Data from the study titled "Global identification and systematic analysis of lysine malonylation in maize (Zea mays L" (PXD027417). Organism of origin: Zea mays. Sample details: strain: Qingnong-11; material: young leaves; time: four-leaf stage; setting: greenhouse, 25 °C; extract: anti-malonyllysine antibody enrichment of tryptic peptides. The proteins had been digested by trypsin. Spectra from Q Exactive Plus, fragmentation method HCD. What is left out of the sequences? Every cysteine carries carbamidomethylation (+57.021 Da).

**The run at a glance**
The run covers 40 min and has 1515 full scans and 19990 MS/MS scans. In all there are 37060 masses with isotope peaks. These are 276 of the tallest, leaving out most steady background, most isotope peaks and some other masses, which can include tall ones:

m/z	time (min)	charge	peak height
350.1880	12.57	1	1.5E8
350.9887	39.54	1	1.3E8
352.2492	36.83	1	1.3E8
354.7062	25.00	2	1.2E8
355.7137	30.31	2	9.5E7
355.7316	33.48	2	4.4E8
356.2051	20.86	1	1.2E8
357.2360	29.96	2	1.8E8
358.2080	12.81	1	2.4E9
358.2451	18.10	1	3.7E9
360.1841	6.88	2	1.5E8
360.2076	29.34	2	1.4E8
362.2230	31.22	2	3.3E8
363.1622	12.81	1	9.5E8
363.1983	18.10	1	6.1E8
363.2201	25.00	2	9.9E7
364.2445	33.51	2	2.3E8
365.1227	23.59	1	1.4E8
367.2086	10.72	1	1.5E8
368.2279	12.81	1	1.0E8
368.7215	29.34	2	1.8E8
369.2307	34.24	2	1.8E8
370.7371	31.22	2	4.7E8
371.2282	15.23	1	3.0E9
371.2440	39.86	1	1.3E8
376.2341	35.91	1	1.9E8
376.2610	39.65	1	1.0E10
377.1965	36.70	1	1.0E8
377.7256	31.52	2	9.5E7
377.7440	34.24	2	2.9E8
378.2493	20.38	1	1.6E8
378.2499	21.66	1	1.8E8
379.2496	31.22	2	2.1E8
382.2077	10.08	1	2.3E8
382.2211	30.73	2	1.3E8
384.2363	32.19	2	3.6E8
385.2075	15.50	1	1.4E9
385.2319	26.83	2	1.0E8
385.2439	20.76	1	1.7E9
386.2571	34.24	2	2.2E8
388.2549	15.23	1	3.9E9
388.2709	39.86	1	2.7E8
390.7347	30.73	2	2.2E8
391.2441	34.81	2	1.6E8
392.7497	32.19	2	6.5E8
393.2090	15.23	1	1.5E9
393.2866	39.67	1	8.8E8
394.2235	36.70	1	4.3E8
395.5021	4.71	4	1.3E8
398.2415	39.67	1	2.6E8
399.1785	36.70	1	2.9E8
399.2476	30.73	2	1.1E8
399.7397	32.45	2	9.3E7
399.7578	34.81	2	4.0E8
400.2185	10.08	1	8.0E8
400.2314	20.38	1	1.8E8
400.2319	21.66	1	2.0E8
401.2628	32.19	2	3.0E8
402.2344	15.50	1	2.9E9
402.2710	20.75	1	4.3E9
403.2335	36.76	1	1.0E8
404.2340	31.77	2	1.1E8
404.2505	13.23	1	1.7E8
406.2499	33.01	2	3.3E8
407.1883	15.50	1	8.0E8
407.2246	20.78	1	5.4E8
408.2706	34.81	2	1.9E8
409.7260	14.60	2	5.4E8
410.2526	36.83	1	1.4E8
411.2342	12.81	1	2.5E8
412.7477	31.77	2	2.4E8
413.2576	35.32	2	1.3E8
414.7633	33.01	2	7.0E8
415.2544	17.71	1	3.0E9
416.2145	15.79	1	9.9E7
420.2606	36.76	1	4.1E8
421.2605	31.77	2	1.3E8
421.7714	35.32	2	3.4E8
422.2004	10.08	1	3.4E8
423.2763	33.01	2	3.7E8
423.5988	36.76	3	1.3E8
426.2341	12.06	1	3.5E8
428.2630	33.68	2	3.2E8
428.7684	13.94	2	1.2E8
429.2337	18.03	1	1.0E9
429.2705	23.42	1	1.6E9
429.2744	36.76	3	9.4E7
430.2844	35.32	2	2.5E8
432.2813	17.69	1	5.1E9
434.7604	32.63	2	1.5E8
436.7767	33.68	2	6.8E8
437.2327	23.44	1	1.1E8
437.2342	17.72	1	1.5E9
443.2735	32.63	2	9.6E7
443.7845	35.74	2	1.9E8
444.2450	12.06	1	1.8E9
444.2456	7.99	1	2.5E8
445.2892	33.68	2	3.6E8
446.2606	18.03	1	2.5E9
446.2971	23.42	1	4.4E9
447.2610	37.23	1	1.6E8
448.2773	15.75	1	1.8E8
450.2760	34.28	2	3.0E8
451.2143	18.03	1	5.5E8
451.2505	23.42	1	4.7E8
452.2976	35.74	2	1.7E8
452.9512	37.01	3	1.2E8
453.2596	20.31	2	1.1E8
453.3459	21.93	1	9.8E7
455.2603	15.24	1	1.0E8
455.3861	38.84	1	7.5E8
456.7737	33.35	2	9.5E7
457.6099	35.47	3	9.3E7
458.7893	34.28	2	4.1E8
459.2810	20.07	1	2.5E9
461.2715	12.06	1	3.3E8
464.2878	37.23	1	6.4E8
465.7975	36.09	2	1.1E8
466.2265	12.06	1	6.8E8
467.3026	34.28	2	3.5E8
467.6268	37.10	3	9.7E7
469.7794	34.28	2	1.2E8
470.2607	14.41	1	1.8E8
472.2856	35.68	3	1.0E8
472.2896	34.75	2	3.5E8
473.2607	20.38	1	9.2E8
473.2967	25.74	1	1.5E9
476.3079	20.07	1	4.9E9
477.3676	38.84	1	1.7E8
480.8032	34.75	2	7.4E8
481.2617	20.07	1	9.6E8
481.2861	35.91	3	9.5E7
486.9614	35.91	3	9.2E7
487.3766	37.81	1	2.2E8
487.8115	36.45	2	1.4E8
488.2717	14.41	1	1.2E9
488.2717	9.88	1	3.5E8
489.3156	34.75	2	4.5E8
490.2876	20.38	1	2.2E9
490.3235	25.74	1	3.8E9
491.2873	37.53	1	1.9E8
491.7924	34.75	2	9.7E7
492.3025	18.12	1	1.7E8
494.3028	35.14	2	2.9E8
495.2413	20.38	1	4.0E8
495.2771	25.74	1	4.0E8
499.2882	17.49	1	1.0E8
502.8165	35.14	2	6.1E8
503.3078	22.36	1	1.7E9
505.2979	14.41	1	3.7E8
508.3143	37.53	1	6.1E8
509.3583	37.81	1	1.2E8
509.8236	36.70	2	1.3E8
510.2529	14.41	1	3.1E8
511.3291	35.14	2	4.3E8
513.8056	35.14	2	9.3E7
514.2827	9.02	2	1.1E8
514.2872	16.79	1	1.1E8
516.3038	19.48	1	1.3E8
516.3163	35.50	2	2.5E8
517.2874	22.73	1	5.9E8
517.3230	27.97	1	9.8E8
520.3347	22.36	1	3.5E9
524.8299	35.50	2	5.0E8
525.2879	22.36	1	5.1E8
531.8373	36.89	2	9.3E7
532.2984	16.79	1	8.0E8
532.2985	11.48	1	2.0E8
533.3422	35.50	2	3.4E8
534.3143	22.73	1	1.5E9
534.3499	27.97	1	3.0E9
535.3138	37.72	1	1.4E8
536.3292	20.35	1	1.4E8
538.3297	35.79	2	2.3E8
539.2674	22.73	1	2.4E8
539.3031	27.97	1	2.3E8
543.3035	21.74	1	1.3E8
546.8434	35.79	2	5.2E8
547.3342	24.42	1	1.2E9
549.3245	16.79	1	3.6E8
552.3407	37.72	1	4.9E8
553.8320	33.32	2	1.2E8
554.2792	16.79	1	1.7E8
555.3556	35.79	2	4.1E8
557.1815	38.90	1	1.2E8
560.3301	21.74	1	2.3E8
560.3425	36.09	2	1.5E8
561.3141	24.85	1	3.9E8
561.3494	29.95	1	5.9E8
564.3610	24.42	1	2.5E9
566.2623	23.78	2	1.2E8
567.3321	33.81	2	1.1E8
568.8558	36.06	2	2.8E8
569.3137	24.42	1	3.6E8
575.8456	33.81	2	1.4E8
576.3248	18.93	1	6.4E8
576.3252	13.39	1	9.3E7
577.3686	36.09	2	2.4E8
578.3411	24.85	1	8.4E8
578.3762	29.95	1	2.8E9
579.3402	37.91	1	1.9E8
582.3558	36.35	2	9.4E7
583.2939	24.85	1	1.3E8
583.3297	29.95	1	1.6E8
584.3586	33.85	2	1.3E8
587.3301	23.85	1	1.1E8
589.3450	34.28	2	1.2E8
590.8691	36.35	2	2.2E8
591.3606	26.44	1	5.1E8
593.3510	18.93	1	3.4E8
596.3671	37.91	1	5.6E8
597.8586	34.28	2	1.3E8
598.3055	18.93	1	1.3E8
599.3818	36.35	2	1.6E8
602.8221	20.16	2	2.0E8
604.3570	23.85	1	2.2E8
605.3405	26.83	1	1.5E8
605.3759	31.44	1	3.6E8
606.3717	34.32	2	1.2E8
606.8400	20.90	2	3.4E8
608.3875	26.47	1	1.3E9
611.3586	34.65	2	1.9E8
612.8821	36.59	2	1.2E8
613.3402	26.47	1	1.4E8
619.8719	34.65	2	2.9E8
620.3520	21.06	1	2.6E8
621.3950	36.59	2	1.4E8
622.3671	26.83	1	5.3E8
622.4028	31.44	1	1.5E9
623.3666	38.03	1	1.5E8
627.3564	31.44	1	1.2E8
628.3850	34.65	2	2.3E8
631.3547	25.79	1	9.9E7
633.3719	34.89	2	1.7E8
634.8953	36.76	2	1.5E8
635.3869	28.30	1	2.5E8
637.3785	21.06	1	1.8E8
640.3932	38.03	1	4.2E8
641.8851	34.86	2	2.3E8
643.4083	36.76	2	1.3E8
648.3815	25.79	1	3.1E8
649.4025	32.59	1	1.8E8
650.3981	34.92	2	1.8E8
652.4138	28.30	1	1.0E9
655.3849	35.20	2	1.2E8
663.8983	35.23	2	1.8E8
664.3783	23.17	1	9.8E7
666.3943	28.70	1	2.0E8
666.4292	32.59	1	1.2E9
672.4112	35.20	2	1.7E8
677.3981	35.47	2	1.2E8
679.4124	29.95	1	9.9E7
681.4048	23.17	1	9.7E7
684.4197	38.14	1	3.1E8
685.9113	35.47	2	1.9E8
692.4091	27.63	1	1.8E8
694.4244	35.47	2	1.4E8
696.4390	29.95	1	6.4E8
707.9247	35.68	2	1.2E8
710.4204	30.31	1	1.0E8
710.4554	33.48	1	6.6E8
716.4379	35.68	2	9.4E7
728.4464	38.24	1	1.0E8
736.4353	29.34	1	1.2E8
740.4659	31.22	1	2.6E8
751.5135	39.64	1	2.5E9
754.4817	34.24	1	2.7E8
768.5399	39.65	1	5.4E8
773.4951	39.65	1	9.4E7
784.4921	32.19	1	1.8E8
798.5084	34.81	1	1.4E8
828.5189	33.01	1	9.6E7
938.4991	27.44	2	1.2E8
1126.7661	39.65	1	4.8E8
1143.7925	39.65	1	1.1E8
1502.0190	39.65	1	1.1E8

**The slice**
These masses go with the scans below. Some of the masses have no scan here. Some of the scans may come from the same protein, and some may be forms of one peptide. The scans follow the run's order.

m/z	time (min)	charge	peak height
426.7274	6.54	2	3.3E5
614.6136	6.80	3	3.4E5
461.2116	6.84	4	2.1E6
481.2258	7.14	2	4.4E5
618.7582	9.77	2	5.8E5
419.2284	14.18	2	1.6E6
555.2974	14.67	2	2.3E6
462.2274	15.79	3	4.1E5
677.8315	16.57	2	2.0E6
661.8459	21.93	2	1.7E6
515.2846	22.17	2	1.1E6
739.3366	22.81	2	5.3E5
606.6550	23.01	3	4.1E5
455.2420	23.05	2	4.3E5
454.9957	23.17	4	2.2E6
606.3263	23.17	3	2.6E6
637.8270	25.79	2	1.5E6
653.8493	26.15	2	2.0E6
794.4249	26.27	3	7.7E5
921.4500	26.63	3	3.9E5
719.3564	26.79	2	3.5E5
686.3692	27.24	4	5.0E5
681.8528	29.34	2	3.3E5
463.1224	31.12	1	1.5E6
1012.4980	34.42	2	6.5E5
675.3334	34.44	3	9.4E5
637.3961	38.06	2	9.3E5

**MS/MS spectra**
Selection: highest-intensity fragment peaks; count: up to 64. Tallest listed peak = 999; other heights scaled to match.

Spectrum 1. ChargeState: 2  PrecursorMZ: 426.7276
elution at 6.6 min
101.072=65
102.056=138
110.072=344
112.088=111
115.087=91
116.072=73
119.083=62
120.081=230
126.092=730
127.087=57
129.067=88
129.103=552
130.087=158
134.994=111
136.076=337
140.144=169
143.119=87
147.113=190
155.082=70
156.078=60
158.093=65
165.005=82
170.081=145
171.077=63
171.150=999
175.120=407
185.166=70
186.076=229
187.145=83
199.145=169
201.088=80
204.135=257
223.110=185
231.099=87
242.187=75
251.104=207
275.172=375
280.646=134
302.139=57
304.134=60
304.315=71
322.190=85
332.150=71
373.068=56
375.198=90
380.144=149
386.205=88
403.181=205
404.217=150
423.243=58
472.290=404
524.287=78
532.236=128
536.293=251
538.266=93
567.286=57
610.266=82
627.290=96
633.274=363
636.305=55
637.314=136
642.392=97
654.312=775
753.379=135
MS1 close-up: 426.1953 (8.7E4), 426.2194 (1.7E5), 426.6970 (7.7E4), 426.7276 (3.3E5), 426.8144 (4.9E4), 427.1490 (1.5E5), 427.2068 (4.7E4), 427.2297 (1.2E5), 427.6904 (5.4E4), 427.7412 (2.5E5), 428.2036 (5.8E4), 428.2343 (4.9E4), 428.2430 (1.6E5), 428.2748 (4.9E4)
Assignment: VVSYEAGK
P(correct): 0.98
Source protein: Ras-related protein RABD2c (LOC100191848, B4FAE1)
Marked peaks:
- 147.11: y1
- 204.14: y2
- 275.17: y3
- 404.22: y4
- 654.31: y6
- 753.38: y7
- 199.15: b2
- 129.10: y1-18
- 130.09: y1-17
- 386.21: y4-18
- 636.31: y6-18
- 171.15: a2
- 380.14: int. SYE
- 102.06: immonium E
- 136.08: immonium Y

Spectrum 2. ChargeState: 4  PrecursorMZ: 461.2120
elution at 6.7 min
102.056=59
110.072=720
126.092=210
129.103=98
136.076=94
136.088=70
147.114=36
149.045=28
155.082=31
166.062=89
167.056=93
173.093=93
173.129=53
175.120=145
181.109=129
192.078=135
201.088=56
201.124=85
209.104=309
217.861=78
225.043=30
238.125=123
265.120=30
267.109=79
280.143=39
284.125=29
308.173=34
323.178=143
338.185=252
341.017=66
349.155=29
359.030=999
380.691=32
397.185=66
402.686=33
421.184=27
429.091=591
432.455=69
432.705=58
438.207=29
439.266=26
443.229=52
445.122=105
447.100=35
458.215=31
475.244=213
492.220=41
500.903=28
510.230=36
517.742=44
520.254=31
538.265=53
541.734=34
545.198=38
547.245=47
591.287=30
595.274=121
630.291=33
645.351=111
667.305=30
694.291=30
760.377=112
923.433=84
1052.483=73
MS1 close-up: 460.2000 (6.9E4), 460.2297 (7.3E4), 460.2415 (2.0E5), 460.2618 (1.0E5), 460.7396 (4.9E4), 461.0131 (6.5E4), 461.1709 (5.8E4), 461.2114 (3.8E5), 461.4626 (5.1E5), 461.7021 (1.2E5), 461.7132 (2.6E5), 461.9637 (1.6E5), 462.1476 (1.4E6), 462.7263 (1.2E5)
Assignment: AHAETVHEYN(+0.98)K(+86.00)HYR
P(correct): 0.90
Source protein: 4-hydroxy-7-methoxy-3-oxo-3,4-dihydro-2H-1,4-benzoxazin-2-yl glucosidebeta-D-glucosidase (B6SHD8)
Marked peaks:
- 175.12: y1
- 338.19: y2
- 475.24: y3
- 238.13: y3^2
- 402.69: y5^2
- 209.10: b2
- 280.14: b3
- 510.23: b5
- 438.21: b8^2
- 458.22: y3-17
- 492.22: b5-18
- 591.29: b6-18
- 181.11: a2
- 545.20: int. HEYN(+0.98)
- 102.06: immonium E
- 110.07: immonium H
- 136.08: immonium Y

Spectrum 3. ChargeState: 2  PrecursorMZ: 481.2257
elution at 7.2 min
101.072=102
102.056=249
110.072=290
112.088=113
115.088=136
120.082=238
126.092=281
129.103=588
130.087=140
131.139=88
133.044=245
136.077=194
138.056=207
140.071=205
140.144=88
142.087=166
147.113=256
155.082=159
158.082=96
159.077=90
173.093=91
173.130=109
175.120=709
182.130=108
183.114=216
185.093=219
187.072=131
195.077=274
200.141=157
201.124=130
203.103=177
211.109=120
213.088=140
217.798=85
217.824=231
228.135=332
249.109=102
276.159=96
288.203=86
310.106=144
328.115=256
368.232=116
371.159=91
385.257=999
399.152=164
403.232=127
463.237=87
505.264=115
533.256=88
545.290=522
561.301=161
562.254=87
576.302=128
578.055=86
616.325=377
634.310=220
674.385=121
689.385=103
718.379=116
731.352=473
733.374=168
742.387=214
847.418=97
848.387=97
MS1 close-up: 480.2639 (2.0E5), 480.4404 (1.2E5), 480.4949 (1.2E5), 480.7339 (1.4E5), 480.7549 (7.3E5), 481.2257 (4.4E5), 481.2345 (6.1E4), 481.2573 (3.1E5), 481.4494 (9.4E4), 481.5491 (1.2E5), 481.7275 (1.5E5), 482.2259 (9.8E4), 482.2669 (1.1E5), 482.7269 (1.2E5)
Assignment: ETDACPIR
P(correct): 0.98
Source protein: Elongation factor 2 (LOS1_2, A0A8J8Y1U0)
Marked peaks:
- 175.12: y1
- 288.20: y2
- 385.26: y3
- 545.29: y4
- 616.33: y5
- 731.35: y6
- 368.23: y3-17
- 213.09: b2-18
- 328.12: b3-18
- 399.15: b4-18
- 102.06: a1
- 203.10: a2
- 112.09: immonium R-17
- 133.04: immonium C(cam)

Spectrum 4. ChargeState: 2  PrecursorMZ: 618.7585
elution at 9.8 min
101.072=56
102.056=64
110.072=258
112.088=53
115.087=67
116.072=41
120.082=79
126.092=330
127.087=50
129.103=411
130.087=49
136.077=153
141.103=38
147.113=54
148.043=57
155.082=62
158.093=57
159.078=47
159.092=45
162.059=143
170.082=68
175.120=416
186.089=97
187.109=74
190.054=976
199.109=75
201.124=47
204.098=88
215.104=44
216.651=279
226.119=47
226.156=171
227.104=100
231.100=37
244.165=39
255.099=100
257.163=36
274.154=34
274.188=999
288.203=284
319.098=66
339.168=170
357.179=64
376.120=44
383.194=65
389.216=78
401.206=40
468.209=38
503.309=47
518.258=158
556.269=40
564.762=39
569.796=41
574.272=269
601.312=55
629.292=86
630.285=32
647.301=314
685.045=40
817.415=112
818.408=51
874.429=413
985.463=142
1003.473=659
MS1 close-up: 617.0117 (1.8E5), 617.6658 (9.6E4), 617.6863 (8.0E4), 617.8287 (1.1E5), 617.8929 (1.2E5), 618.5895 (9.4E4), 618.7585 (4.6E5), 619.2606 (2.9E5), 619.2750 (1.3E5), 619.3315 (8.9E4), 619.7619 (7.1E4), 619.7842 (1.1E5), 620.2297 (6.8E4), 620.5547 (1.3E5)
Assignment: (+42.01)-M(+15.99)EGK(+86.00)EEDVR
P(correct): 0.99
Source protein: Aquaporin PIP1-1 (PIP1-1, Q41870) (or a close relative)
Marked peaks:
- 175.12: y1
- 274.19: y2
- 389.22: y3
- 518.26: y4
- 647.30: y5
- 190.05: b1
- 319.10: b2
- 376.12: b3
- 158.09: y1-17
- 257.16: y2-17
- 629.29: y5-18
- 255.10: b2-64
- 162.06: a1
- 102.06: immonium E
- 112.09: immonium R-17
- 630.29: y5-18 iso1

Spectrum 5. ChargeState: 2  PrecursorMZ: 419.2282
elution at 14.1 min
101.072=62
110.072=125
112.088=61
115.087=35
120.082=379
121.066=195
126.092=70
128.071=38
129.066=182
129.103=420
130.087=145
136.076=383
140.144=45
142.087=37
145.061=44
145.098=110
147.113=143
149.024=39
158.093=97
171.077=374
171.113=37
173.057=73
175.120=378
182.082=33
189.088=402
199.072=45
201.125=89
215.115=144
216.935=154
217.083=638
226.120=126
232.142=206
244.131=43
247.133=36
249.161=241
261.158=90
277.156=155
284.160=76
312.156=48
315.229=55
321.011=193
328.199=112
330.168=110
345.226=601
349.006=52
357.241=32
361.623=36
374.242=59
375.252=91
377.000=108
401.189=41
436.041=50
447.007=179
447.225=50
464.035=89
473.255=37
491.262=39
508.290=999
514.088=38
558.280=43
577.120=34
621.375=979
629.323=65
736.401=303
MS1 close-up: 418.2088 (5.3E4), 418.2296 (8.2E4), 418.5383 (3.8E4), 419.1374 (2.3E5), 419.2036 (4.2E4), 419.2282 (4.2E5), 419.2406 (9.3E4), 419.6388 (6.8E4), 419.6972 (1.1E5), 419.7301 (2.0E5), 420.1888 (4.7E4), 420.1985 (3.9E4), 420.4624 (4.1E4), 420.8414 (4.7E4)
Assignment: TDLYIGR
P(correct): 0.99
Source protein: NAD(P)-linked oxidoreductase superfamily protein (ZEAMMB73_Zm00001d033338, A0A1D6KXU0)
Marked peaks:
- 175.12: y1
- 232.14: y2
- 345.23: y3
- 508.29: y4
- 621.38: y5
- 736.40: y6
- 217.08: b2
- 330.17: b3
- 158.09: y1-17
- 215.12: y2-17
- 328.20: y3-17
- 491.26: y4-17
- 199.07: b2-18
- 312.16: b3-18
- 189.09: a2
- 171.11: int. IG
- 249.16: int. LY-28
- 277.16: int. LY
- 112.09: immonium R-17
- 136.08: immonium Y

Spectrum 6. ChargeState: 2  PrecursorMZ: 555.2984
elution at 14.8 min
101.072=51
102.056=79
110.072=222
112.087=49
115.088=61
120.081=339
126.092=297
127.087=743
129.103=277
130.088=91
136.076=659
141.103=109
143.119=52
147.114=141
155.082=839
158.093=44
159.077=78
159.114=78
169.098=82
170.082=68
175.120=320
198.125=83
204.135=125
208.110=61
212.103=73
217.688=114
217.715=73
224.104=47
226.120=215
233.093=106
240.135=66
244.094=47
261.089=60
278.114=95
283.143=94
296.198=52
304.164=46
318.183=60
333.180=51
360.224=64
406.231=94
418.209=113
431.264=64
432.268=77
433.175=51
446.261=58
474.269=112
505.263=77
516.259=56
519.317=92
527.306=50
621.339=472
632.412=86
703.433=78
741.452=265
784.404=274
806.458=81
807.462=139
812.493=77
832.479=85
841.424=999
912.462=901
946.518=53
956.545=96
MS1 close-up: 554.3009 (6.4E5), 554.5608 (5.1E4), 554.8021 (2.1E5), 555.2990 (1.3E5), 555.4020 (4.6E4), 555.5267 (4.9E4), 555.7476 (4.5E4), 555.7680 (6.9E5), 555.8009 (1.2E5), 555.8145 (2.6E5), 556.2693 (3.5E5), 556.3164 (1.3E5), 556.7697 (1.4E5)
Assignment: YNEAILSTAK
P(correct): 0.90
Source protein: Beta-propeller domain of methanol dehydrogenase type (LOC100285398, B6U4G5)
Marked peaks:
- 147.11: y1
- 406.23: y4
- 519.32: y5
- 632.41: y6
- 703.43: y7
- 832.48: y8
- 946.52: y9
- 278.11: b2
- 129.10: y1-18
- 130.09: y1-17
- 261.09: b2-17
- 102.06: immonium E
- 136.08: immonium Y

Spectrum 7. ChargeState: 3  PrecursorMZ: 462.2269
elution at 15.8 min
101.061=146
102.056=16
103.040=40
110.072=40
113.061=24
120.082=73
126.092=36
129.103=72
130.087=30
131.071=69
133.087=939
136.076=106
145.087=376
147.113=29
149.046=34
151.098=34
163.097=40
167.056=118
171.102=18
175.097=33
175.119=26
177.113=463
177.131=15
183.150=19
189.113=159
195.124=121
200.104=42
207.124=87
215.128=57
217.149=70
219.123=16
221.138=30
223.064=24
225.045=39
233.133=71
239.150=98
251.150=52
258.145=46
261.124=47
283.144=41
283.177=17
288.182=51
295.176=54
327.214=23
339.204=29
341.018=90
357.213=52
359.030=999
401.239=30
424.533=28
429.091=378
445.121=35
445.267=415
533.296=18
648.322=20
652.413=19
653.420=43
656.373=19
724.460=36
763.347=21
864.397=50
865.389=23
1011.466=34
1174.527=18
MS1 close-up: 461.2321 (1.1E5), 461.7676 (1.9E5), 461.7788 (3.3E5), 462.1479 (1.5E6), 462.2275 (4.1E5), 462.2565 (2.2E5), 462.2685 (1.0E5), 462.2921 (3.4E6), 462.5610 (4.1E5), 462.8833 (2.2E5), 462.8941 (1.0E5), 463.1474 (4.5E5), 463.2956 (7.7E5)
Assignment: LPYFTDDEKEK
P(correct): 0.90
Source protein: 4-hydroxy-7-methoxy-3-oxo-3,4-dihydro-2H-1,4-benzoxazin-2-yl glucosidebeta-D-glucosidase (B6SHD8)
Marked peaks:
- 147.11: y1
- 533.30: y4
- 648.32: y5
- 763.35: y6
- 864.40: y7
- 1011.47: y8
- 1174.53: y9
- 424.53: y10^3
- 129.10: y1-18
- 130.09: y1-17
- 258.15: y2-18
- 183.15: a2
- 102.06: immonium E
- 120.08: immonium F
- 136.08: immonium Y
- 865.39: y7 iso1

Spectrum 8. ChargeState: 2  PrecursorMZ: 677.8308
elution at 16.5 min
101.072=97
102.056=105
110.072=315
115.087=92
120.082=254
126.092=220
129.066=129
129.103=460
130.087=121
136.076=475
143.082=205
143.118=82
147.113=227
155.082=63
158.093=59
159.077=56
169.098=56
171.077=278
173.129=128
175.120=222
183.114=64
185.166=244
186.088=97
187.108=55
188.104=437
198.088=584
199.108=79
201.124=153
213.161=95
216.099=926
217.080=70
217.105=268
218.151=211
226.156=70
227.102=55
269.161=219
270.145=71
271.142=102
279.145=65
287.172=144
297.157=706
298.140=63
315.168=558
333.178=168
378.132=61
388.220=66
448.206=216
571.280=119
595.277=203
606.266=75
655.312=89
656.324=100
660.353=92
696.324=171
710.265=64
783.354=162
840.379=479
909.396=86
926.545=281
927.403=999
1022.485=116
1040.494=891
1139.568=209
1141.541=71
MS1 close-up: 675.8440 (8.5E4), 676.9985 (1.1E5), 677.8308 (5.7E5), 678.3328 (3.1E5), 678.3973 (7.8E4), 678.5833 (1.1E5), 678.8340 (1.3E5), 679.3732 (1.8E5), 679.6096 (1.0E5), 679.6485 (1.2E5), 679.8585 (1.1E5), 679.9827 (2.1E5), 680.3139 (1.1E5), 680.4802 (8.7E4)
Assignment: NTVLSGSTFDDAK
P(correct): 0.99
Source protein: Thylakoid lumenal 17 protein, chloroplastic (TL17, A0A8J8YLD8)
Marked peaks:
- 147.11: y1
- 218.15: y2
- 333.18: y3
- 448.21: y4
- 595.28: y5
- 696.32: y6
- 783.35: y7
- 840.38: y8
- 927.40: y9
- 1040.49: y10
- 1139.57: y11
- 216.10: b2
- 315.17: b3
- 1022.49: b10
- 129.10: y1-18
- 130.09: y1-17
- 201.12: y2-17
- 909.40: y9-18
- 198.09: b2-18
- 297.16: b3-18
- 298.14: b3-17
- 188.10: a2
- 287.17: a3
- 185.17: int. VL-28
- 213.16: int. VL
- 378.13: int. FDD
- 120.08: immonium F
- 217.11: b2 iso1

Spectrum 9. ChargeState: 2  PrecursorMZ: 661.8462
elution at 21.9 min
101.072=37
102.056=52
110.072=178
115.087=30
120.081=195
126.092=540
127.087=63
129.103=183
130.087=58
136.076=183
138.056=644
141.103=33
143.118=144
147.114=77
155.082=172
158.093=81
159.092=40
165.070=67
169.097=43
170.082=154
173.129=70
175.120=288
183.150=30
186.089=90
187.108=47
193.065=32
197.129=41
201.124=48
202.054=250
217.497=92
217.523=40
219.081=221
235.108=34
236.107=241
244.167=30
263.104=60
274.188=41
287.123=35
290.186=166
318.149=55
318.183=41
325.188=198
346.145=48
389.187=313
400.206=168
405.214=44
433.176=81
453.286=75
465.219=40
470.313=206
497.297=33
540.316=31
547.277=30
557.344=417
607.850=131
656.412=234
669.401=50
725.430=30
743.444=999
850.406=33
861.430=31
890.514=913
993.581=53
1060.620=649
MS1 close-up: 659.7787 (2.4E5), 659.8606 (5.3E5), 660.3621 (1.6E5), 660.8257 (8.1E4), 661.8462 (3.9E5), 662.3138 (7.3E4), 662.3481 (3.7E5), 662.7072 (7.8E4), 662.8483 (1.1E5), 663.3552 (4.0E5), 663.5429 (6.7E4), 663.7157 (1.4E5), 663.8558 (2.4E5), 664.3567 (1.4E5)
Assignment: AM(+15.99)K(+86.00)FSVSPVVR
P(correct): 0.99
Source protein: Elongation factor 2 (LOS1_2, A0A8J8Y1U0)
Marked peaks:
- 175.12: y1
- 274.19: y2
- 470.31: y4
- 557.34: y5
- 656.41: y6
- 743.44: y7
- 890.51: y8
- 219.08: b2
- 433.18: b3
- 158.09: y1-17
- 453.29: y4-17
- 540.32: y5-17
- 725.43: y7-18
- 155.08: b2-64
- 120.08: immonium F

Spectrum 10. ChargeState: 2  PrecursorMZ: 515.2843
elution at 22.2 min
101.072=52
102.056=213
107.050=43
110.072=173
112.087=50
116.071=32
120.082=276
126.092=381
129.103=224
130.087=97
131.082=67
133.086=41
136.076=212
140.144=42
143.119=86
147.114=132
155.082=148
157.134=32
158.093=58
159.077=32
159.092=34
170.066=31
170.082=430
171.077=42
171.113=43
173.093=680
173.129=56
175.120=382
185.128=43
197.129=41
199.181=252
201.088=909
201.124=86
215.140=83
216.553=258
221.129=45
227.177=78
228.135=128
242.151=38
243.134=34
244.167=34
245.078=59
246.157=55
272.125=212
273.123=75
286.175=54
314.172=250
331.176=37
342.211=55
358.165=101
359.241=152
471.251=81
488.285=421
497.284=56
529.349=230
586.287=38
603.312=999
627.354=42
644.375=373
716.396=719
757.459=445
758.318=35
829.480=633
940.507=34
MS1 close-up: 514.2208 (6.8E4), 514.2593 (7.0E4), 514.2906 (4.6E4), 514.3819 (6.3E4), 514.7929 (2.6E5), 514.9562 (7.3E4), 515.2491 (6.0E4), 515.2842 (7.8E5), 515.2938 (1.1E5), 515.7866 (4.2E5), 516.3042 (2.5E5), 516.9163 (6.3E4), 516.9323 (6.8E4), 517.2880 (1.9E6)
Assignment: AELIDEIAR
P(correct): 0.99
Source protein: ATP synthase delta chain (B6SUX2)
Marked peaks:
- 175.12: y1
- 246.16: y2
- 359.24: y3
- 488.29: y4
- 603.31: y5
- 716.40: y6
- 829.48: y7
- 201.09: b2
- 314.17: b3
- 158.09: y1-17
- 342.21: y3-17
- 586.29: y5-17
- 940.51: y8-18
- 173.09: a2
- 286.18: a3
- 157.13: int. IA-28
- 185.13: int. IA
- 199.18: int. LI-28
- 215.14: int. EL-28
- 227.18: int. LI
- 243.13: int. EL
- 245.08: int. DE
- 358.17: int. IDE
- 471.25: int. ELID
- 102.06: immonium E
- 112.09: immonium R-17

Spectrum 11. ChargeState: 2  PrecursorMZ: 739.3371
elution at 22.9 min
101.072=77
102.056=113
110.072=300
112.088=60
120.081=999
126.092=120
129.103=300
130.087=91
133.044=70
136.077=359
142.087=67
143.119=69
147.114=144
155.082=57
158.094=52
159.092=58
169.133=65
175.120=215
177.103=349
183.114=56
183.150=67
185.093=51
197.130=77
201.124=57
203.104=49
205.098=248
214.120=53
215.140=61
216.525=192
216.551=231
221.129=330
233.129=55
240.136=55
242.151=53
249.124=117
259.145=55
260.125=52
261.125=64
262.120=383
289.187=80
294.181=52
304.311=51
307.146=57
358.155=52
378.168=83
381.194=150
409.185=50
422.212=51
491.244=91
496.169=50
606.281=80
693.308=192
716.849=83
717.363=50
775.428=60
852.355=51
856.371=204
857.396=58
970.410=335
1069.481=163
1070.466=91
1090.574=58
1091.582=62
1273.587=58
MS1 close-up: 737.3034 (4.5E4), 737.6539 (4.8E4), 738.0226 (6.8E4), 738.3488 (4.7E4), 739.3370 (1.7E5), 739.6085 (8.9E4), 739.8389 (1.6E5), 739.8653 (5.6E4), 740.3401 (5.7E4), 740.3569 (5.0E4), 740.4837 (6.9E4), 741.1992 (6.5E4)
Assignment: GFGFVNYSDSDAAK
P(correct): 0.99
Source protein: RRM domain-containing protein (C0P9V8)
Marked peaks:
- 147.11: y1
- 289.19: y3
- 491.24: y5
- 606.28: y6
- 693.31: y7
- 856.37: y8
- 970.41: y9
- 1069.48: y10
- 1273.59: y12
- 205.10: b2
- 262.12: b3
- 409.19: b4
- 129.10: y1-18
- 130.09: y1-17
- 201.12: y2-17
- 177.10: a2
- 381.19: a4
- 214.12: int. VN
- 120.08: immonium F
- 136.08: immonium Y

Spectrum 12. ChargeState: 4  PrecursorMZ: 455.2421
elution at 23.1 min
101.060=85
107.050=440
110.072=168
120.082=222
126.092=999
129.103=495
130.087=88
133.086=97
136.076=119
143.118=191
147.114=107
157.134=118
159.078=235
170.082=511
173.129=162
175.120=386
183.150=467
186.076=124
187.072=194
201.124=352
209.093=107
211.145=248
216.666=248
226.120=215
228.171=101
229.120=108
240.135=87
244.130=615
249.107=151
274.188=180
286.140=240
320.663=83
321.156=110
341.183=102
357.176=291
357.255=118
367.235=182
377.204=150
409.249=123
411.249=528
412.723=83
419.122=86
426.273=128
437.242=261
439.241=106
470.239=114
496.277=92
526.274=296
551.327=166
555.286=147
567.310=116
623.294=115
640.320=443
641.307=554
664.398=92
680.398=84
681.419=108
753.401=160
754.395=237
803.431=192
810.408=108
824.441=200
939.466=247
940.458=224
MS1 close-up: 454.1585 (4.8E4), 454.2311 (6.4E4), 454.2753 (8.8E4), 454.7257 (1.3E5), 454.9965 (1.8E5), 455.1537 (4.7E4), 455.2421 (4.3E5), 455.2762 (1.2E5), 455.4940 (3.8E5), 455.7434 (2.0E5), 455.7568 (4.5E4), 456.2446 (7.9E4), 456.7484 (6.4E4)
Assignment: DKPLPIK(+86.00)DALNDHVR selected as M+1
P(correct): 0.85
Other candidates: anything else - 0.15
Source protein: 4-hydroxy-7-methoxy-3-oxo-3,4-dihydro-2H-1,4-benzoxazin-2-yl glucosidebeta-D-glucosidase (B6SHD8)
Marked peaks:
- 175.12: y1
- 274.19: y2
- 411.25: y3
- 526.27: y4
- 640.32: y5
- 320.66: y5^2
- 753.40: y6
- 377.20: y6^2
- 824.44: y7
- 412.72: y7^2
- 939.47: y8
- 470.24: y8^2
- 244.13: b2
- 341.18: b3
- 551.33: b5
- 664.40: b6
- 623.29: y5-17
- 226.12: b2-18
- 437.24: b4-17
- 110.07: immonium H
- 754.40: y6 iso1
- 940.46: y8 iso1

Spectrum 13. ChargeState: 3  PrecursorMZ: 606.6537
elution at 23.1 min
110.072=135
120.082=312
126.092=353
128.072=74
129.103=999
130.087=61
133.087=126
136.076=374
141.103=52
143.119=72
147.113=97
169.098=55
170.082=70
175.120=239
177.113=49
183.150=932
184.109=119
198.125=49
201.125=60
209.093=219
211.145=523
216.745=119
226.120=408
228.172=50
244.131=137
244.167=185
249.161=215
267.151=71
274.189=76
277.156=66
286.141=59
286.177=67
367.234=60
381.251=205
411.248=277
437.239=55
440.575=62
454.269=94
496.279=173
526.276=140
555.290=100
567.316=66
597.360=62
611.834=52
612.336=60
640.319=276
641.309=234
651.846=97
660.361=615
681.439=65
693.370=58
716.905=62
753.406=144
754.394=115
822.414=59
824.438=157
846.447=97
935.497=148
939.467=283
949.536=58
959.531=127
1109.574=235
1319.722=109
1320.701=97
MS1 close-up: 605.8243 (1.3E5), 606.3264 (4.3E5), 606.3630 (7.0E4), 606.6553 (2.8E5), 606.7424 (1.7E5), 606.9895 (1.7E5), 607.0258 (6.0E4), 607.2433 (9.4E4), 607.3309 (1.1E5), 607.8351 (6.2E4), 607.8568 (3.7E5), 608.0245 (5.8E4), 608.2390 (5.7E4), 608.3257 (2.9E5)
Assignment: DKPLPIK(+86.00)DALNDHVR selected as M+1
P(correct): 0.90
Source protein: 4-hydroxy-7-methoxy-3-oxo-3,4-dihydro-2H-1,4-benzoxazin-2-yl glucosidebeta-D-glucosidase (B6SHD8)
Marked peaks:
- 175.12: y1
- 274.19: y2
- 411.25: y3
- 526.28: y4
- 640.32: y5
- 753.41: y6
- 824.44: y7
- 939.47: y8
- 244.13: b2
- 454.27: b4
- 226.12: b2-18
- 437.24: b4-17
- 110.07: immonium H

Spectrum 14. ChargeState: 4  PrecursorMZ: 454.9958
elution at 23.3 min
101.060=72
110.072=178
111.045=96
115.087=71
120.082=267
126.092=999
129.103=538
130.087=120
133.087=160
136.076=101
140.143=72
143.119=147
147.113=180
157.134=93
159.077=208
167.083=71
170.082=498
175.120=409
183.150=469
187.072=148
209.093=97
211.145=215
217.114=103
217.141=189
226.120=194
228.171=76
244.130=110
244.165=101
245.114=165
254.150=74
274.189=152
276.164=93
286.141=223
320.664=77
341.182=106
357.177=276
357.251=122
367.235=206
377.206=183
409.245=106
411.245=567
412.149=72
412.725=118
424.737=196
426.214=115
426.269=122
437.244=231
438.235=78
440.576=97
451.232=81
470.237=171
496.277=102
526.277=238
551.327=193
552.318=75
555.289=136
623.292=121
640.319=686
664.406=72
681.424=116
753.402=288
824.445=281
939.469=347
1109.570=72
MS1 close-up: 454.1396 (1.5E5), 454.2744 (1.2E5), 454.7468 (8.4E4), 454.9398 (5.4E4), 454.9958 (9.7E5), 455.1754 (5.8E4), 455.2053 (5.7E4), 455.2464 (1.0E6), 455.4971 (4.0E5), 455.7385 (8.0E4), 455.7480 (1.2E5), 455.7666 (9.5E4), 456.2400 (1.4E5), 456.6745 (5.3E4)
Assignment: DKPLPIK(+86.00)DALNDHVR
P(correct): 0.98
Source protein: 4-hydroxy-7-methoxy-3-oxo-3,4-dihydro-2H-1,4-benzoxazin-2-yl glucosidebeta-D-glucosidase (B6SHD8)
Marked peaks:
- 175.12: y1
- 274.19: y2
- 411.25: y3
- 526.28: y4
- 640.32: y5
- 320.66: y5^2
- 753.40: y6
- 377.21: y6^2
- 824.45: y7
- 412.73: y7^2
- 939.47: y8
- 470.24: y8^2
- 244.13: b2
- 341.18: b3
- 551.33: b5
- 276.16: b5^2
- 664.41: b6
- 623.29: y5-17
- 226.12: b2-18
- 437.24: b4-17
- 110.07: immonium H

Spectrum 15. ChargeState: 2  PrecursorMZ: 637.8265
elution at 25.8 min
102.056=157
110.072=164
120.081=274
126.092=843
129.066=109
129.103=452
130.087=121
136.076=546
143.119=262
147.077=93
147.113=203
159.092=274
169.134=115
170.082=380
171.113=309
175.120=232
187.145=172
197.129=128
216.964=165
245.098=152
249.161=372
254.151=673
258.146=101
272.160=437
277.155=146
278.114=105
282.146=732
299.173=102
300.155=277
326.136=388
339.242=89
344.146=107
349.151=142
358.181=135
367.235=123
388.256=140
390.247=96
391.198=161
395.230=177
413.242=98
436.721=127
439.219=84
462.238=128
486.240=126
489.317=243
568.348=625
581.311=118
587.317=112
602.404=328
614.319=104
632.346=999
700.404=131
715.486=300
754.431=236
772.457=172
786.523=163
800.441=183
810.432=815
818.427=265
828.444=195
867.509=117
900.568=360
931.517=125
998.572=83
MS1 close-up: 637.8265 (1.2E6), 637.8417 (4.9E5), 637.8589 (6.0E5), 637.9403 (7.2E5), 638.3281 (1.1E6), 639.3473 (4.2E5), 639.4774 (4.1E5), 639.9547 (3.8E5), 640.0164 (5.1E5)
Assignment: EK(+86.00)LWPM(+15.99)LQK
P(correct): 0.90
Source protein: Elongation factor 2 (LOS1_2, A0A8J8Y1U0)
Marked peaks:
- 147.11: y1
- 388.26: y3
- 632.35: y5
- 818.43: y6
- 931.52: y7
- 344.15: b2
- 129.10: y1-18
- 130.09: y1-17
- 258.15: y2-17
- 568.35: y5-64
- 754.43: y6-64
- 867.51: y7-64
- 326.14: b2-18
- 439.22: b3-18
- 102.06: a1
- 159.09: immonium W

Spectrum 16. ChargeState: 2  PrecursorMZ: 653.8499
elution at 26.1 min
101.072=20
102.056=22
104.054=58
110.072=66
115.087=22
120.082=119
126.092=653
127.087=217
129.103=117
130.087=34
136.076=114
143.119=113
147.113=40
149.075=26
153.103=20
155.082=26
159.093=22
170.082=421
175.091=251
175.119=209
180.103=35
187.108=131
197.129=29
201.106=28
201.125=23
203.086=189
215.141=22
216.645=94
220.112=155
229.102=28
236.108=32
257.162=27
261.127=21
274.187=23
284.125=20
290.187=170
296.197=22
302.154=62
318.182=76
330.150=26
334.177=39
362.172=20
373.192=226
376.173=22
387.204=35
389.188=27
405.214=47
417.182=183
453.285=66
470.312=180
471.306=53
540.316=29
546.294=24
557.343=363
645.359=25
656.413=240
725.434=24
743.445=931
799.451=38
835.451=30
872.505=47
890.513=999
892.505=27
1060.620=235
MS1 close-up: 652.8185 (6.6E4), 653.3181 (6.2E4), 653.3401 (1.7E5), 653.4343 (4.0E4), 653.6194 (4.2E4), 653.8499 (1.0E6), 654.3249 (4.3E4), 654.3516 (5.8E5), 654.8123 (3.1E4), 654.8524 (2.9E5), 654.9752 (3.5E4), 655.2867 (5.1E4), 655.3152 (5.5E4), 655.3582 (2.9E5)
Against scan 9, this peptide measures about 15.99 Da lighter. Recurring here: that scan's y1, y2, y4, y5, y6, y7 and y8. Moved by the same mass: that scan's b2 to 203.09, b3 to 417.18.
Assignment: AMK(+86.00)FSVSPVVR
P(correct): 0.99
Source protein: Elongation factor 2 (LOS1_2, A0A8J8Y1U0)
Marked peaks:
- 175.12: y1
- 274.19: y2
- 470.31: y4
- 557.34: y5
- 656.41: y6
- 743.45: y7
- 890.51: y8
- 203.09: b2
- 417.18: b3
- 257.16: y2-17
- 453.29: y4-17
- 540.32: y5-17
- 725.43: y7-18
- 872.51: y8-18
- 175.09: a2
- 389.19: a3
- 187.11: int. SV
- 197.13: int. PV
- 296.20: int. PVV
- 334.18: int. FSV
- 362.17: int. K(+86.00)F
- 104.05: immonium M
- 120.08: immonium F

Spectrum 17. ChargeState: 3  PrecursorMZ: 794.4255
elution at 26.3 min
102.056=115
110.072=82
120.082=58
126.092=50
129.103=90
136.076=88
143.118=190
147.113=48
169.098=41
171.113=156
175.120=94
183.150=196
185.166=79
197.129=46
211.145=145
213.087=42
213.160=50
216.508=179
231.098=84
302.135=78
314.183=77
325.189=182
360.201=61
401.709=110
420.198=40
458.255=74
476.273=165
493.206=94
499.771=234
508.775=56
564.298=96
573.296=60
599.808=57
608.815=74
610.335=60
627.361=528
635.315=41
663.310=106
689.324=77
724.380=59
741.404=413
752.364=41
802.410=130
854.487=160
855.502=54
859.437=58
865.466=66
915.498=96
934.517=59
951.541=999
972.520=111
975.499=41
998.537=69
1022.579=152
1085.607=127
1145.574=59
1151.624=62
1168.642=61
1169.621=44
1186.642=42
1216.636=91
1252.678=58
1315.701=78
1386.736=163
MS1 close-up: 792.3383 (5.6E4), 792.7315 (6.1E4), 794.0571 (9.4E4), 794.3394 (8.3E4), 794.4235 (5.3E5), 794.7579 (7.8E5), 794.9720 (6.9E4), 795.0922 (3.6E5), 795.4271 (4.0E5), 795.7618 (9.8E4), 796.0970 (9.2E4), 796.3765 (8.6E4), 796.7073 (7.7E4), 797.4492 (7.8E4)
Assignment: VAPEEHPVLLTEAPLNPK(+86.00)ANR
P(correct): 0.99
Marked peaks:
- 175.12: y1
- 360.20: y3
- 171.11: b2
- 663.31: b6
- 859.44: b8
- 972.52: b9
- 1085.61: b10
- 1315.70: b12
- 1386.74: b13
- 1168.64: b11-18
- 143.12: a2
- 635.32: a6
- 102.06: immonium E
- 110.07: immonium H

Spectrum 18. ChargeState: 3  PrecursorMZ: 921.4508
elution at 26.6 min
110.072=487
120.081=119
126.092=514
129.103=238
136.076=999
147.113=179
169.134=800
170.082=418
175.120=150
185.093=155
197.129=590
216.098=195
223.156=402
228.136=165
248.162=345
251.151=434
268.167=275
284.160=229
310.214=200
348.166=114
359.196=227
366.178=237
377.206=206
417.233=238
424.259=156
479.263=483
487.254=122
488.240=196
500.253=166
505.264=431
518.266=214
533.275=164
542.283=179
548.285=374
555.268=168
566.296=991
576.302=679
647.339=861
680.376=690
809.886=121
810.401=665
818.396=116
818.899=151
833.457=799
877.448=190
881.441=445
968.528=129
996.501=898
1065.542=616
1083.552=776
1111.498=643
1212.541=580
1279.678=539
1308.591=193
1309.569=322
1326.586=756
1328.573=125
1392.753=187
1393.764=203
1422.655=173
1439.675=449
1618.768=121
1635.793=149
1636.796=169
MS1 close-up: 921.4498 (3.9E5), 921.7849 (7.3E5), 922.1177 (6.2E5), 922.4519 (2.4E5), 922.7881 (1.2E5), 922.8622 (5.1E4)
Assignment: HIDISPK(+86.00)YSPVLNTDDAYAAQETK
P(correct): 0.99
Source protein: 4-hydroxy-7-methoxy-3-oxo-3,4-dihydro-2H-1,4-benzoxazin-2-yl glucosidebeta-D-glucosidase (B6SHD8)
Marked peaks:
- 147.11: y1
- 248.16: y2
- 377.21: y3
- 505.26: y4
- 576.30: y5
- 647.34: y6
- 810.40: y7
- 881.44: y8
- 1111.50: y10
- 1212.54: y11
- 1326.59: y12
- 1439.68: y13
- 1635.79: y15
- 818.40: y15^2
- 251.15: b2
- 366.18: b3
- 479.26: b4
- 566.30: b5
- 877.45: b7
- 129.10: y1-18
- 359.20: y3-18
- 487.25: y4-18
- 488.24: y4-17
- 1309.57: y12-17
- 1422.66: y13-17
- 1618.77: y15-17
- 809.89: y15-17^2
- 348.17: b3-18
- 548.29: b5-18
- 555.27: b9-18^2
- 223.16: a2
- 169.13: int. PV-28
- 185.09: int. SP
- 197.13: int. PV
- 216.10: int. NT
- 228.14: int. LN
- 284.16: int. SPV
- 310.21: int. PVL
- 424.26: int. PVLN
- 110.07: immonium H
- 136.08: immonium Y
- 818.90: y15^2 iso1
- 1636.80: y15 iso1

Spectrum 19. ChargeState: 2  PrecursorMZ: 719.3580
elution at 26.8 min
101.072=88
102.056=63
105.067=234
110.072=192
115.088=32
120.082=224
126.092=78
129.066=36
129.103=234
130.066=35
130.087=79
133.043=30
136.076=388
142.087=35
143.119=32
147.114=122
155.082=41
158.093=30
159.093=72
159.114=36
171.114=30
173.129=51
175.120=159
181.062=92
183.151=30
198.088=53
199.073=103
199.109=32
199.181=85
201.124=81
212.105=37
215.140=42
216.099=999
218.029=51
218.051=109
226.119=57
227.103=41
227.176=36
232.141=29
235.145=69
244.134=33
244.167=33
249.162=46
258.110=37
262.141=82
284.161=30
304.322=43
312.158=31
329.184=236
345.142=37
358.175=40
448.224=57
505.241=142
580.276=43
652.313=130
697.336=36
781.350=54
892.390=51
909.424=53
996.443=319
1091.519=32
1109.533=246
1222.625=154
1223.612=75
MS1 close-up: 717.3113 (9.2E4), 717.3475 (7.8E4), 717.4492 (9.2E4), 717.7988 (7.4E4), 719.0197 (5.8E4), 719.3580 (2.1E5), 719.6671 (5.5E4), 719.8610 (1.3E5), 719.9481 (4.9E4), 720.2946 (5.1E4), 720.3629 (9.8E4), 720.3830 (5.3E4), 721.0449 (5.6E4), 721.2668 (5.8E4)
Assignment: SQILSQEFGWDK
P(correct): 0.99
Source protein: Elongation factor 2 (LOS1_2, A0A8J8Y1U0)
Marked peaks:
- 147.11: y1
- 262.14: y2
- 448.22: y3
- 505.24: y4
- 652.31: y5
- 781.35: y6
- 909.42: y7
- 996.44: y8
- 1109.53: y9
- 1222.63: y10
- 216.10: b2
- 329.18: b3
- 129.10: y1-18
- 130.09: y1-17
- 244.13: y2-18
- 892.39: y7-17
- 1091.52: y9-18
- 198.09: b2-18
- 199.07: b2-17
- 312.16: b3-17
- 173.13: int. LS-28
- 199.18: int. IL-28
- 201.12: int. LS
- 227.18: int. IL
- 258.11: int. QE
- 345.14: int. SQE
- 101.07: immonium Q
- 102.06: immonium E
- 120.08: immonium F
- 159.09: immonium W
- 1223.61: y10 iso1

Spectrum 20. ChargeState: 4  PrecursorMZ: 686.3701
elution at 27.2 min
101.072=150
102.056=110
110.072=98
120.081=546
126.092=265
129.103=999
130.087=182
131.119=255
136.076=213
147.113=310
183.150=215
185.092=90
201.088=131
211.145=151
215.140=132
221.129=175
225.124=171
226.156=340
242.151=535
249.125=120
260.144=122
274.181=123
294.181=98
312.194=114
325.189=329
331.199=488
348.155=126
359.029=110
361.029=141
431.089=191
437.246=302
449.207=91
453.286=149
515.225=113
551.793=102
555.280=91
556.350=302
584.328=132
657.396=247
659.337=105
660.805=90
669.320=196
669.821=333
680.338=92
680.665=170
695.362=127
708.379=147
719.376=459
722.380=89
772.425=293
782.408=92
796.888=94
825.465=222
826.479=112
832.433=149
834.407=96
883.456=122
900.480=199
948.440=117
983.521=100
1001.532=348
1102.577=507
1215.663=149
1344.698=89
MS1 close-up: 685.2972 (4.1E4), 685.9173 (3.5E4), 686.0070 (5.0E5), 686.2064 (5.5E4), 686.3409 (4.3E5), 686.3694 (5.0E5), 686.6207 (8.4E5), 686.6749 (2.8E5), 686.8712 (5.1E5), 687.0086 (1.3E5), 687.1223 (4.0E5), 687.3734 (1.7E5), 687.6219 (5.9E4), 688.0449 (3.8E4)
Assignment: IQMK(+86.00)PGKPLTFAEITTQDTPKPSK
P(correct): 0.65
Other candidates: IQMKPGK(+86.00)PLTFAEITTQDTPKPSK - 0.35
Source protein: Molybdopterin biosynthesis protein CNX1 (ZEAMMB73_Zm00001d026515, A0A1D6JGY4)
Marked peaks for the first candidate:
- 147.11: y1
- 331.20: y3
- 556.35: y5
- 657.40: y6
- 772.43: y7
- 900.48: y8
- 1001.53: y9
- 1102.58: y10
- 551.79: y10^2
- 1215.66: y11
- 1344.70: y12
- 708.38: y13^2
- 832.43: y15^2
- 242.15: b2
- 129.10: y1-18
- 130.09: y1-17
- 883.46: y8-17
- 983.52: y9-18
- 225.12: b2-17
- 183.15: int. PL-28
- 185.09: int. PS
- 201.09: int. AE
- 211.15: int. PL
- 215.14: int. LT
- 221.13: int. TF-28
- 226.16: int. KP
- 249.13: int. TF
- 294.18: int. PLT-18
- 312.19: int. PLT
- 348.16: int. FAE
- 449.21: int. TFAE
- 659.34: int. PLTFAE
- 101.07: immonium Q
- 102.06: immonium E
- 120.08: immonium F

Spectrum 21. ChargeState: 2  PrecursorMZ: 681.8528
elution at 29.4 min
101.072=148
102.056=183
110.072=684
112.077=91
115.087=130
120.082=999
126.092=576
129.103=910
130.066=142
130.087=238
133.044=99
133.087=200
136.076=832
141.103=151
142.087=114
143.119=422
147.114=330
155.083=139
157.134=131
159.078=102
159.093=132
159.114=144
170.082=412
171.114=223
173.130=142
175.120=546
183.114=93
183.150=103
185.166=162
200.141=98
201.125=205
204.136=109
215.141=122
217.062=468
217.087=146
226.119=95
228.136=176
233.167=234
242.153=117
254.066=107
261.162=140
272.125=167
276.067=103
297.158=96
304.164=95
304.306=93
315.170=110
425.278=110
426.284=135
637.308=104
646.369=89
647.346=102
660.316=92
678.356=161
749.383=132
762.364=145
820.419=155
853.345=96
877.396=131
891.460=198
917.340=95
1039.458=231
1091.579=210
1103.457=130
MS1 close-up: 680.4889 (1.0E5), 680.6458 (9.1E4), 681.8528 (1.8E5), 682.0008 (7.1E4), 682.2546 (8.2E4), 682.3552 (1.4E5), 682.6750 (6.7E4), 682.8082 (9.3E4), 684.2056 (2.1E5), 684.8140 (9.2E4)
Assignment: GK(+86.00)SLAAALMSEAK
P(correct): 0.90
Source protein: Thylakoid lumenal 17 protein, chloroplastic (TL17, A0A8J8YLD8)
Marked peaks:
- 147.11: y1
- 678.36: y6
- 749.38: y7
- 820.42: y8
- 891.46: y9
- 1091.58: y11
- 272.13: b2
- 129.10: y1-18
- 130.09: y1-17
- 200.14: y2-18
- 201.13: y2-17
- 102.06: immonium E

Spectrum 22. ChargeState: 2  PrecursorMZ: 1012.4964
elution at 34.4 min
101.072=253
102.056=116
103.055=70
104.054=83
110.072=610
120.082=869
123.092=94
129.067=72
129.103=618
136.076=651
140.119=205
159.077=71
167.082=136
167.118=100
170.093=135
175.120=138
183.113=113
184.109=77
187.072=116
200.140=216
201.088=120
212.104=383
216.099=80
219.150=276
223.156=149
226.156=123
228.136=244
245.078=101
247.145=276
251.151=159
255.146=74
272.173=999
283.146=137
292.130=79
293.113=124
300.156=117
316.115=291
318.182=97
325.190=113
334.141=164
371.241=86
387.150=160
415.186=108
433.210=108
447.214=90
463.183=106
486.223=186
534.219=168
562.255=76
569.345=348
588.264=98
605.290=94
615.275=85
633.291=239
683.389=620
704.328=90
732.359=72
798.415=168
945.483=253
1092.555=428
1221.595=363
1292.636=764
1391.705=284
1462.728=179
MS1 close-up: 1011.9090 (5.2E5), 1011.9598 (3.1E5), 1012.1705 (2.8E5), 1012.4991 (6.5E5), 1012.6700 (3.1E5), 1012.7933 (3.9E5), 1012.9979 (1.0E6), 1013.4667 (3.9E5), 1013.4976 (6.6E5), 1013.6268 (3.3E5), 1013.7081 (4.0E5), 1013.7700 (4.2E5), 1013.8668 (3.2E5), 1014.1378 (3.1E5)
Assignment: VFADEAVAEFFDNPTVPR
P(correct): 0.99
Source protein: ATP synthase delta chain (B6SUX2)
Marked peaks:
- 175.12: y1
- 272.17: y2
- 371.24: y3
- 569.35: y5
- 683.39: y6
- 798.42: y7
- 945.48: y8
- 1092.56: y9
- 1221.60: y10
- 1292.64: y11
- 1391.71: y12
- 1462.73: y13
- 247.15: b2
- 318.18: b3
- 433.21: b4
- 562.26: b5
- 633.29: b6
- 732.36: b7
- 255.15: y2-17
- 615.28: b6-18
- 219.15: a2
- 605.29: a6
- 159.08: int. AD-28
- 184.11: int. NP-28
- 187.07: int. AD
- 201.09: int. EA
- 212.10: int. NP
- 245.08: int. DE
- 300.16: int. EAV
- 316.12: int. ADE
- 334.14: int. FAD
- 387.15: int. ADEA
- 415.19: int. DEAV
- 463.18: int. FADE
- 102.06: immonium E
- 120.08: immonium F

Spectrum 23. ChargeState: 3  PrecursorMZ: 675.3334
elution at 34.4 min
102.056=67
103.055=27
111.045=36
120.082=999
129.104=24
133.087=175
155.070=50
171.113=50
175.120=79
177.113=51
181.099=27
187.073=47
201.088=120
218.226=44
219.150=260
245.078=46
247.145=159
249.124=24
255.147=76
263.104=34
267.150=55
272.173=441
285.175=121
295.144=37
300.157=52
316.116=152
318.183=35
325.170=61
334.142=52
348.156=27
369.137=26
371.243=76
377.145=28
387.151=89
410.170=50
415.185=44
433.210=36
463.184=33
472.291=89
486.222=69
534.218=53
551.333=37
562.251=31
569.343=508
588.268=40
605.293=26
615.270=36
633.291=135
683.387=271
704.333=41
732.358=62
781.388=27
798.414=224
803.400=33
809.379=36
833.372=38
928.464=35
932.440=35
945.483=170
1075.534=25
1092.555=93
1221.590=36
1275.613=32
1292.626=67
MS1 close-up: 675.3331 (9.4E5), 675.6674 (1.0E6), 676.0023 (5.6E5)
Same neutral mass as scan 22, at another charge and at about the same time. Recurring here: that scan's y3, y5, y6, y7, y8, y9, y10 and y11.
Assignment: VFADEAVAEFFDNPTVPR
P(correct): 0.99
Source protein: ATP synthase delta chain (B6SUX2)
Marked peaks:
- 175.12: y1
- 272.17: y2
- 371.24: y3
- 472.29: y4
- 569.34: y5
- 285.18: y5^2
- 683.39: y6
- 798.41: y7
- 945.48: y8
- 1092.56: y9
- 1221.59: y10
- 1292.63: y11
- 247.15: b2
- 318.18: b3
- 433.21: b4
- 562.25: b5
- 633.29: b6
- 732.36: b7
- 803.40: b8
- 932.44: b9
- 255.15: y2-17
- 551.33: y5-18
- 781.39: y7-17
- 928.46: y8-17
- 1075.53: y9-17
- 1275.61: y11-17
- 219.15: a2
- 605.29: a6
- 171.11: int. AV
- 187.07: int. AD
- 201.09: int. EA
- 245.08: int. DE
- 263.10: int. FD
- 267.15: int. FF-28
- 295.14: int. FF
- 300.16: int. EAV
- 316.12: int. ADE
- 334.14: int. FAD
- 348.16: int. AEF
- 377.15: int. FDN
- 387.15: int. ADEA
- 410.17: int. FFD
- 415.19: int. DEAV
- 463.18: int. FADE
- 102.06: immonium E
- 120.08: immonium F

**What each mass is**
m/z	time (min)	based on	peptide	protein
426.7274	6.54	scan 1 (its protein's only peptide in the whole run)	VVSYEAGK	Ras-related protein RABD2c (B4FAE1) (rests on one peptide)
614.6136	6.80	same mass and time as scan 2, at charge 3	AHAETVHEYN(+0.98)K(+86.00)HYR	4-hydroxy-7-methoxy-3-oxo-3,4-dihydro-2H-1,4-benzoxazin-2-yl glucosidebeta-D-glucosidase (B6SHD8)
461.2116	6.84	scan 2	AHAETVHEYN(+0.98)K(+86.00)HYR	4-hydroxy-7-methoxy-3-oxo-3,4-dihydro-2H-1,4-benzoxazin-2-yl glucosidebeta-D-glucosidase (B6SHD8)
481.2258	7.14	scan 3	ETDACPIR	Elongation factor 2 (A0A8J8Y1U0)
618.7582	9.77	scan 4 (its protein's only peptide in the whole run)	(+42.01)-M(+15.99)EGK(+86.00)EEDVR	PIP1-1 (or a close relative) (rests on one peptide)
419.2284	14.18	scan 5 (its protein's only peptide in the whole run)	TDLYIGR	NAD(P)-linked oxidoreductase superfamily protein (A0A1D6KXU0) (rests on one peptide)
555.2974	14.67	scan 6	YNEAILSTAK	Beta-propeller domain of methanol dehydrogenase type (B6U4G5)
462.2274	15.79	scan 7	LPYFTDDEKEK	4-hydroxy-7-methoxy-3-oxo-3,4-dihydro-2H-1,4-benzoxazin-2-yl glucosidebeta-D-glucosidase (B6SHD8)
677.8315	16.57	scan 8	NTVLSGSTFDDAK	TL17
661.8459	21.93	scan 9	AM(+15.99)K(+86.00)FSVSPVVR	Elongation factor 2 (A0A8J8Y1U0)
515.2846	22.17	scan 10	AELIDEIAR	ATP synthase delta chain (B6SUX2)
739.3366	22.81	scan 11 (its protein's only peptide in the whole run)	GFGFVNYSDSDAAK	RRM domain-containing protein (C0P9V8) (rests on one peptide)
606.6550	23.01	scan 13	DKPLPIK(+86.00)DALNDHVR selected as M+1	4-hydroxy-7-methoxy-3-oxo-3,4-dihydro-2H-1,4-benzoxazin-2-yl glucosidebeta-D-glucosidase (B6SHD8)
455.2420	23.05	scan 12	DKPLPIK(+86.00)DALNDHVR selected as M+1	4-hydroxy-7-methoxy-3-oxo-3,4-dihydro-2H-1,4-benzoxazin-2-yl glucosidebeta-D-glucosidase (B6SHD8)
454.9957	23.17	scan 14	DKPLPIK(+86.00)DALNDHVR	4-hydroxy-7-methoxy-3-oxo-3,4-dihydro-2H-1,4-benzoxazin-2-yl glucosidebeta-D-glucosidase (B6SHD8)
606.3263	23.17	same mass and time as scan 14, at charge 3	DKPLPIK(+86.00)DALNDHVR	4-hydroxy-7-methoxy-3-oxo-3,4-dihydro-2H-1,4-benzoxazin-2-yl glucosidebeta-D-glucosidase (B6SHD8)
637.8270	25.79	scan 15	EK(+86.00)LWPM(+15.99)LQK	Elongation factor 2 (A0A8J8Y1U0)
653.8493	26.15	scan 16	AMK(+86.00)FSVSPVVR	Elongation factor 2 (A0A8J8Y1U0)
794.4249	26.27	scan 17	VAPEEHPVLLTEAPLNPK(+86.00)ANR	-
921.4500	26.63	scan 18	HIDISPK(+86.00)YSPVLNTDDAYAAQETK	4-hydroxy-7-methoxy-3-oxo-3,4-dihydro-2H-1,4-benzoxazin-2-yl glucosidebeta-D-glucosidase (B6SHD8)
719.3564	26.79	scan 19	SQILSQEFGWDK	Elongation factor 2 (A0A8J8Y1U0)
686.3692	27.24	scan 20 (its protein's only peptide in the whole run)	IQMK(+86.00)PGKPLTFAEITTQDTPKPSK (site uncertain)	Molybdopterin biosynthesis protein CNX1 (A0A1D6JGY4) (rests on one peptide)
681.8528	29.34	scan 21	GK(+86.00)SLAAALMSEAK	TL17
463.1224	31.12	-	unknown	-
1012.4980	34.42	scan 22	VFADEAVAEFFDNPTVPR	ATP synthase delta chain (B6SUX2)
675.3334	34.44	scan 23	VFADEAVAEFFDNPTVPR	ATP synthase delta chain (B6SUX2)
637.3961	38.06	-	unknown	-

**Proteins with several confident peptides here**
- Scans 2, 7, 12, 13, 14 and 18: 4 peptides of 4-hydroxy-7-methoxy-3-oxo-3,4-dihydro-2H-1,4-benzoxazin-2-yl glucosidebeta-D-glucosidase (B6SHD8). These scans cover residues 285-298, 359-369, 389-412 and 465-479 of its 567 residues.
- Scans 3, 9, 15, 16 and 19: 4 peptides of Elongation factor 2 (LOS1_2, A0A8J8Y1U0). These scans cover residues 292-300, 472-490 and 617-628 of its 843 residues.
- Scans 8 and 21: 2 peptides of Thylakoid lumenal 17 protein, chloroplastic (TL17, A0A8J8YLD8). These scans cover residues 117-129 and 177-189 of its 225 residues.
- Scans 10, 22 and 23: 2 peptides of ATP synthase delta chain (B6SUX2). These scans cover residues 98-115 and 119-127 of its 250 residues.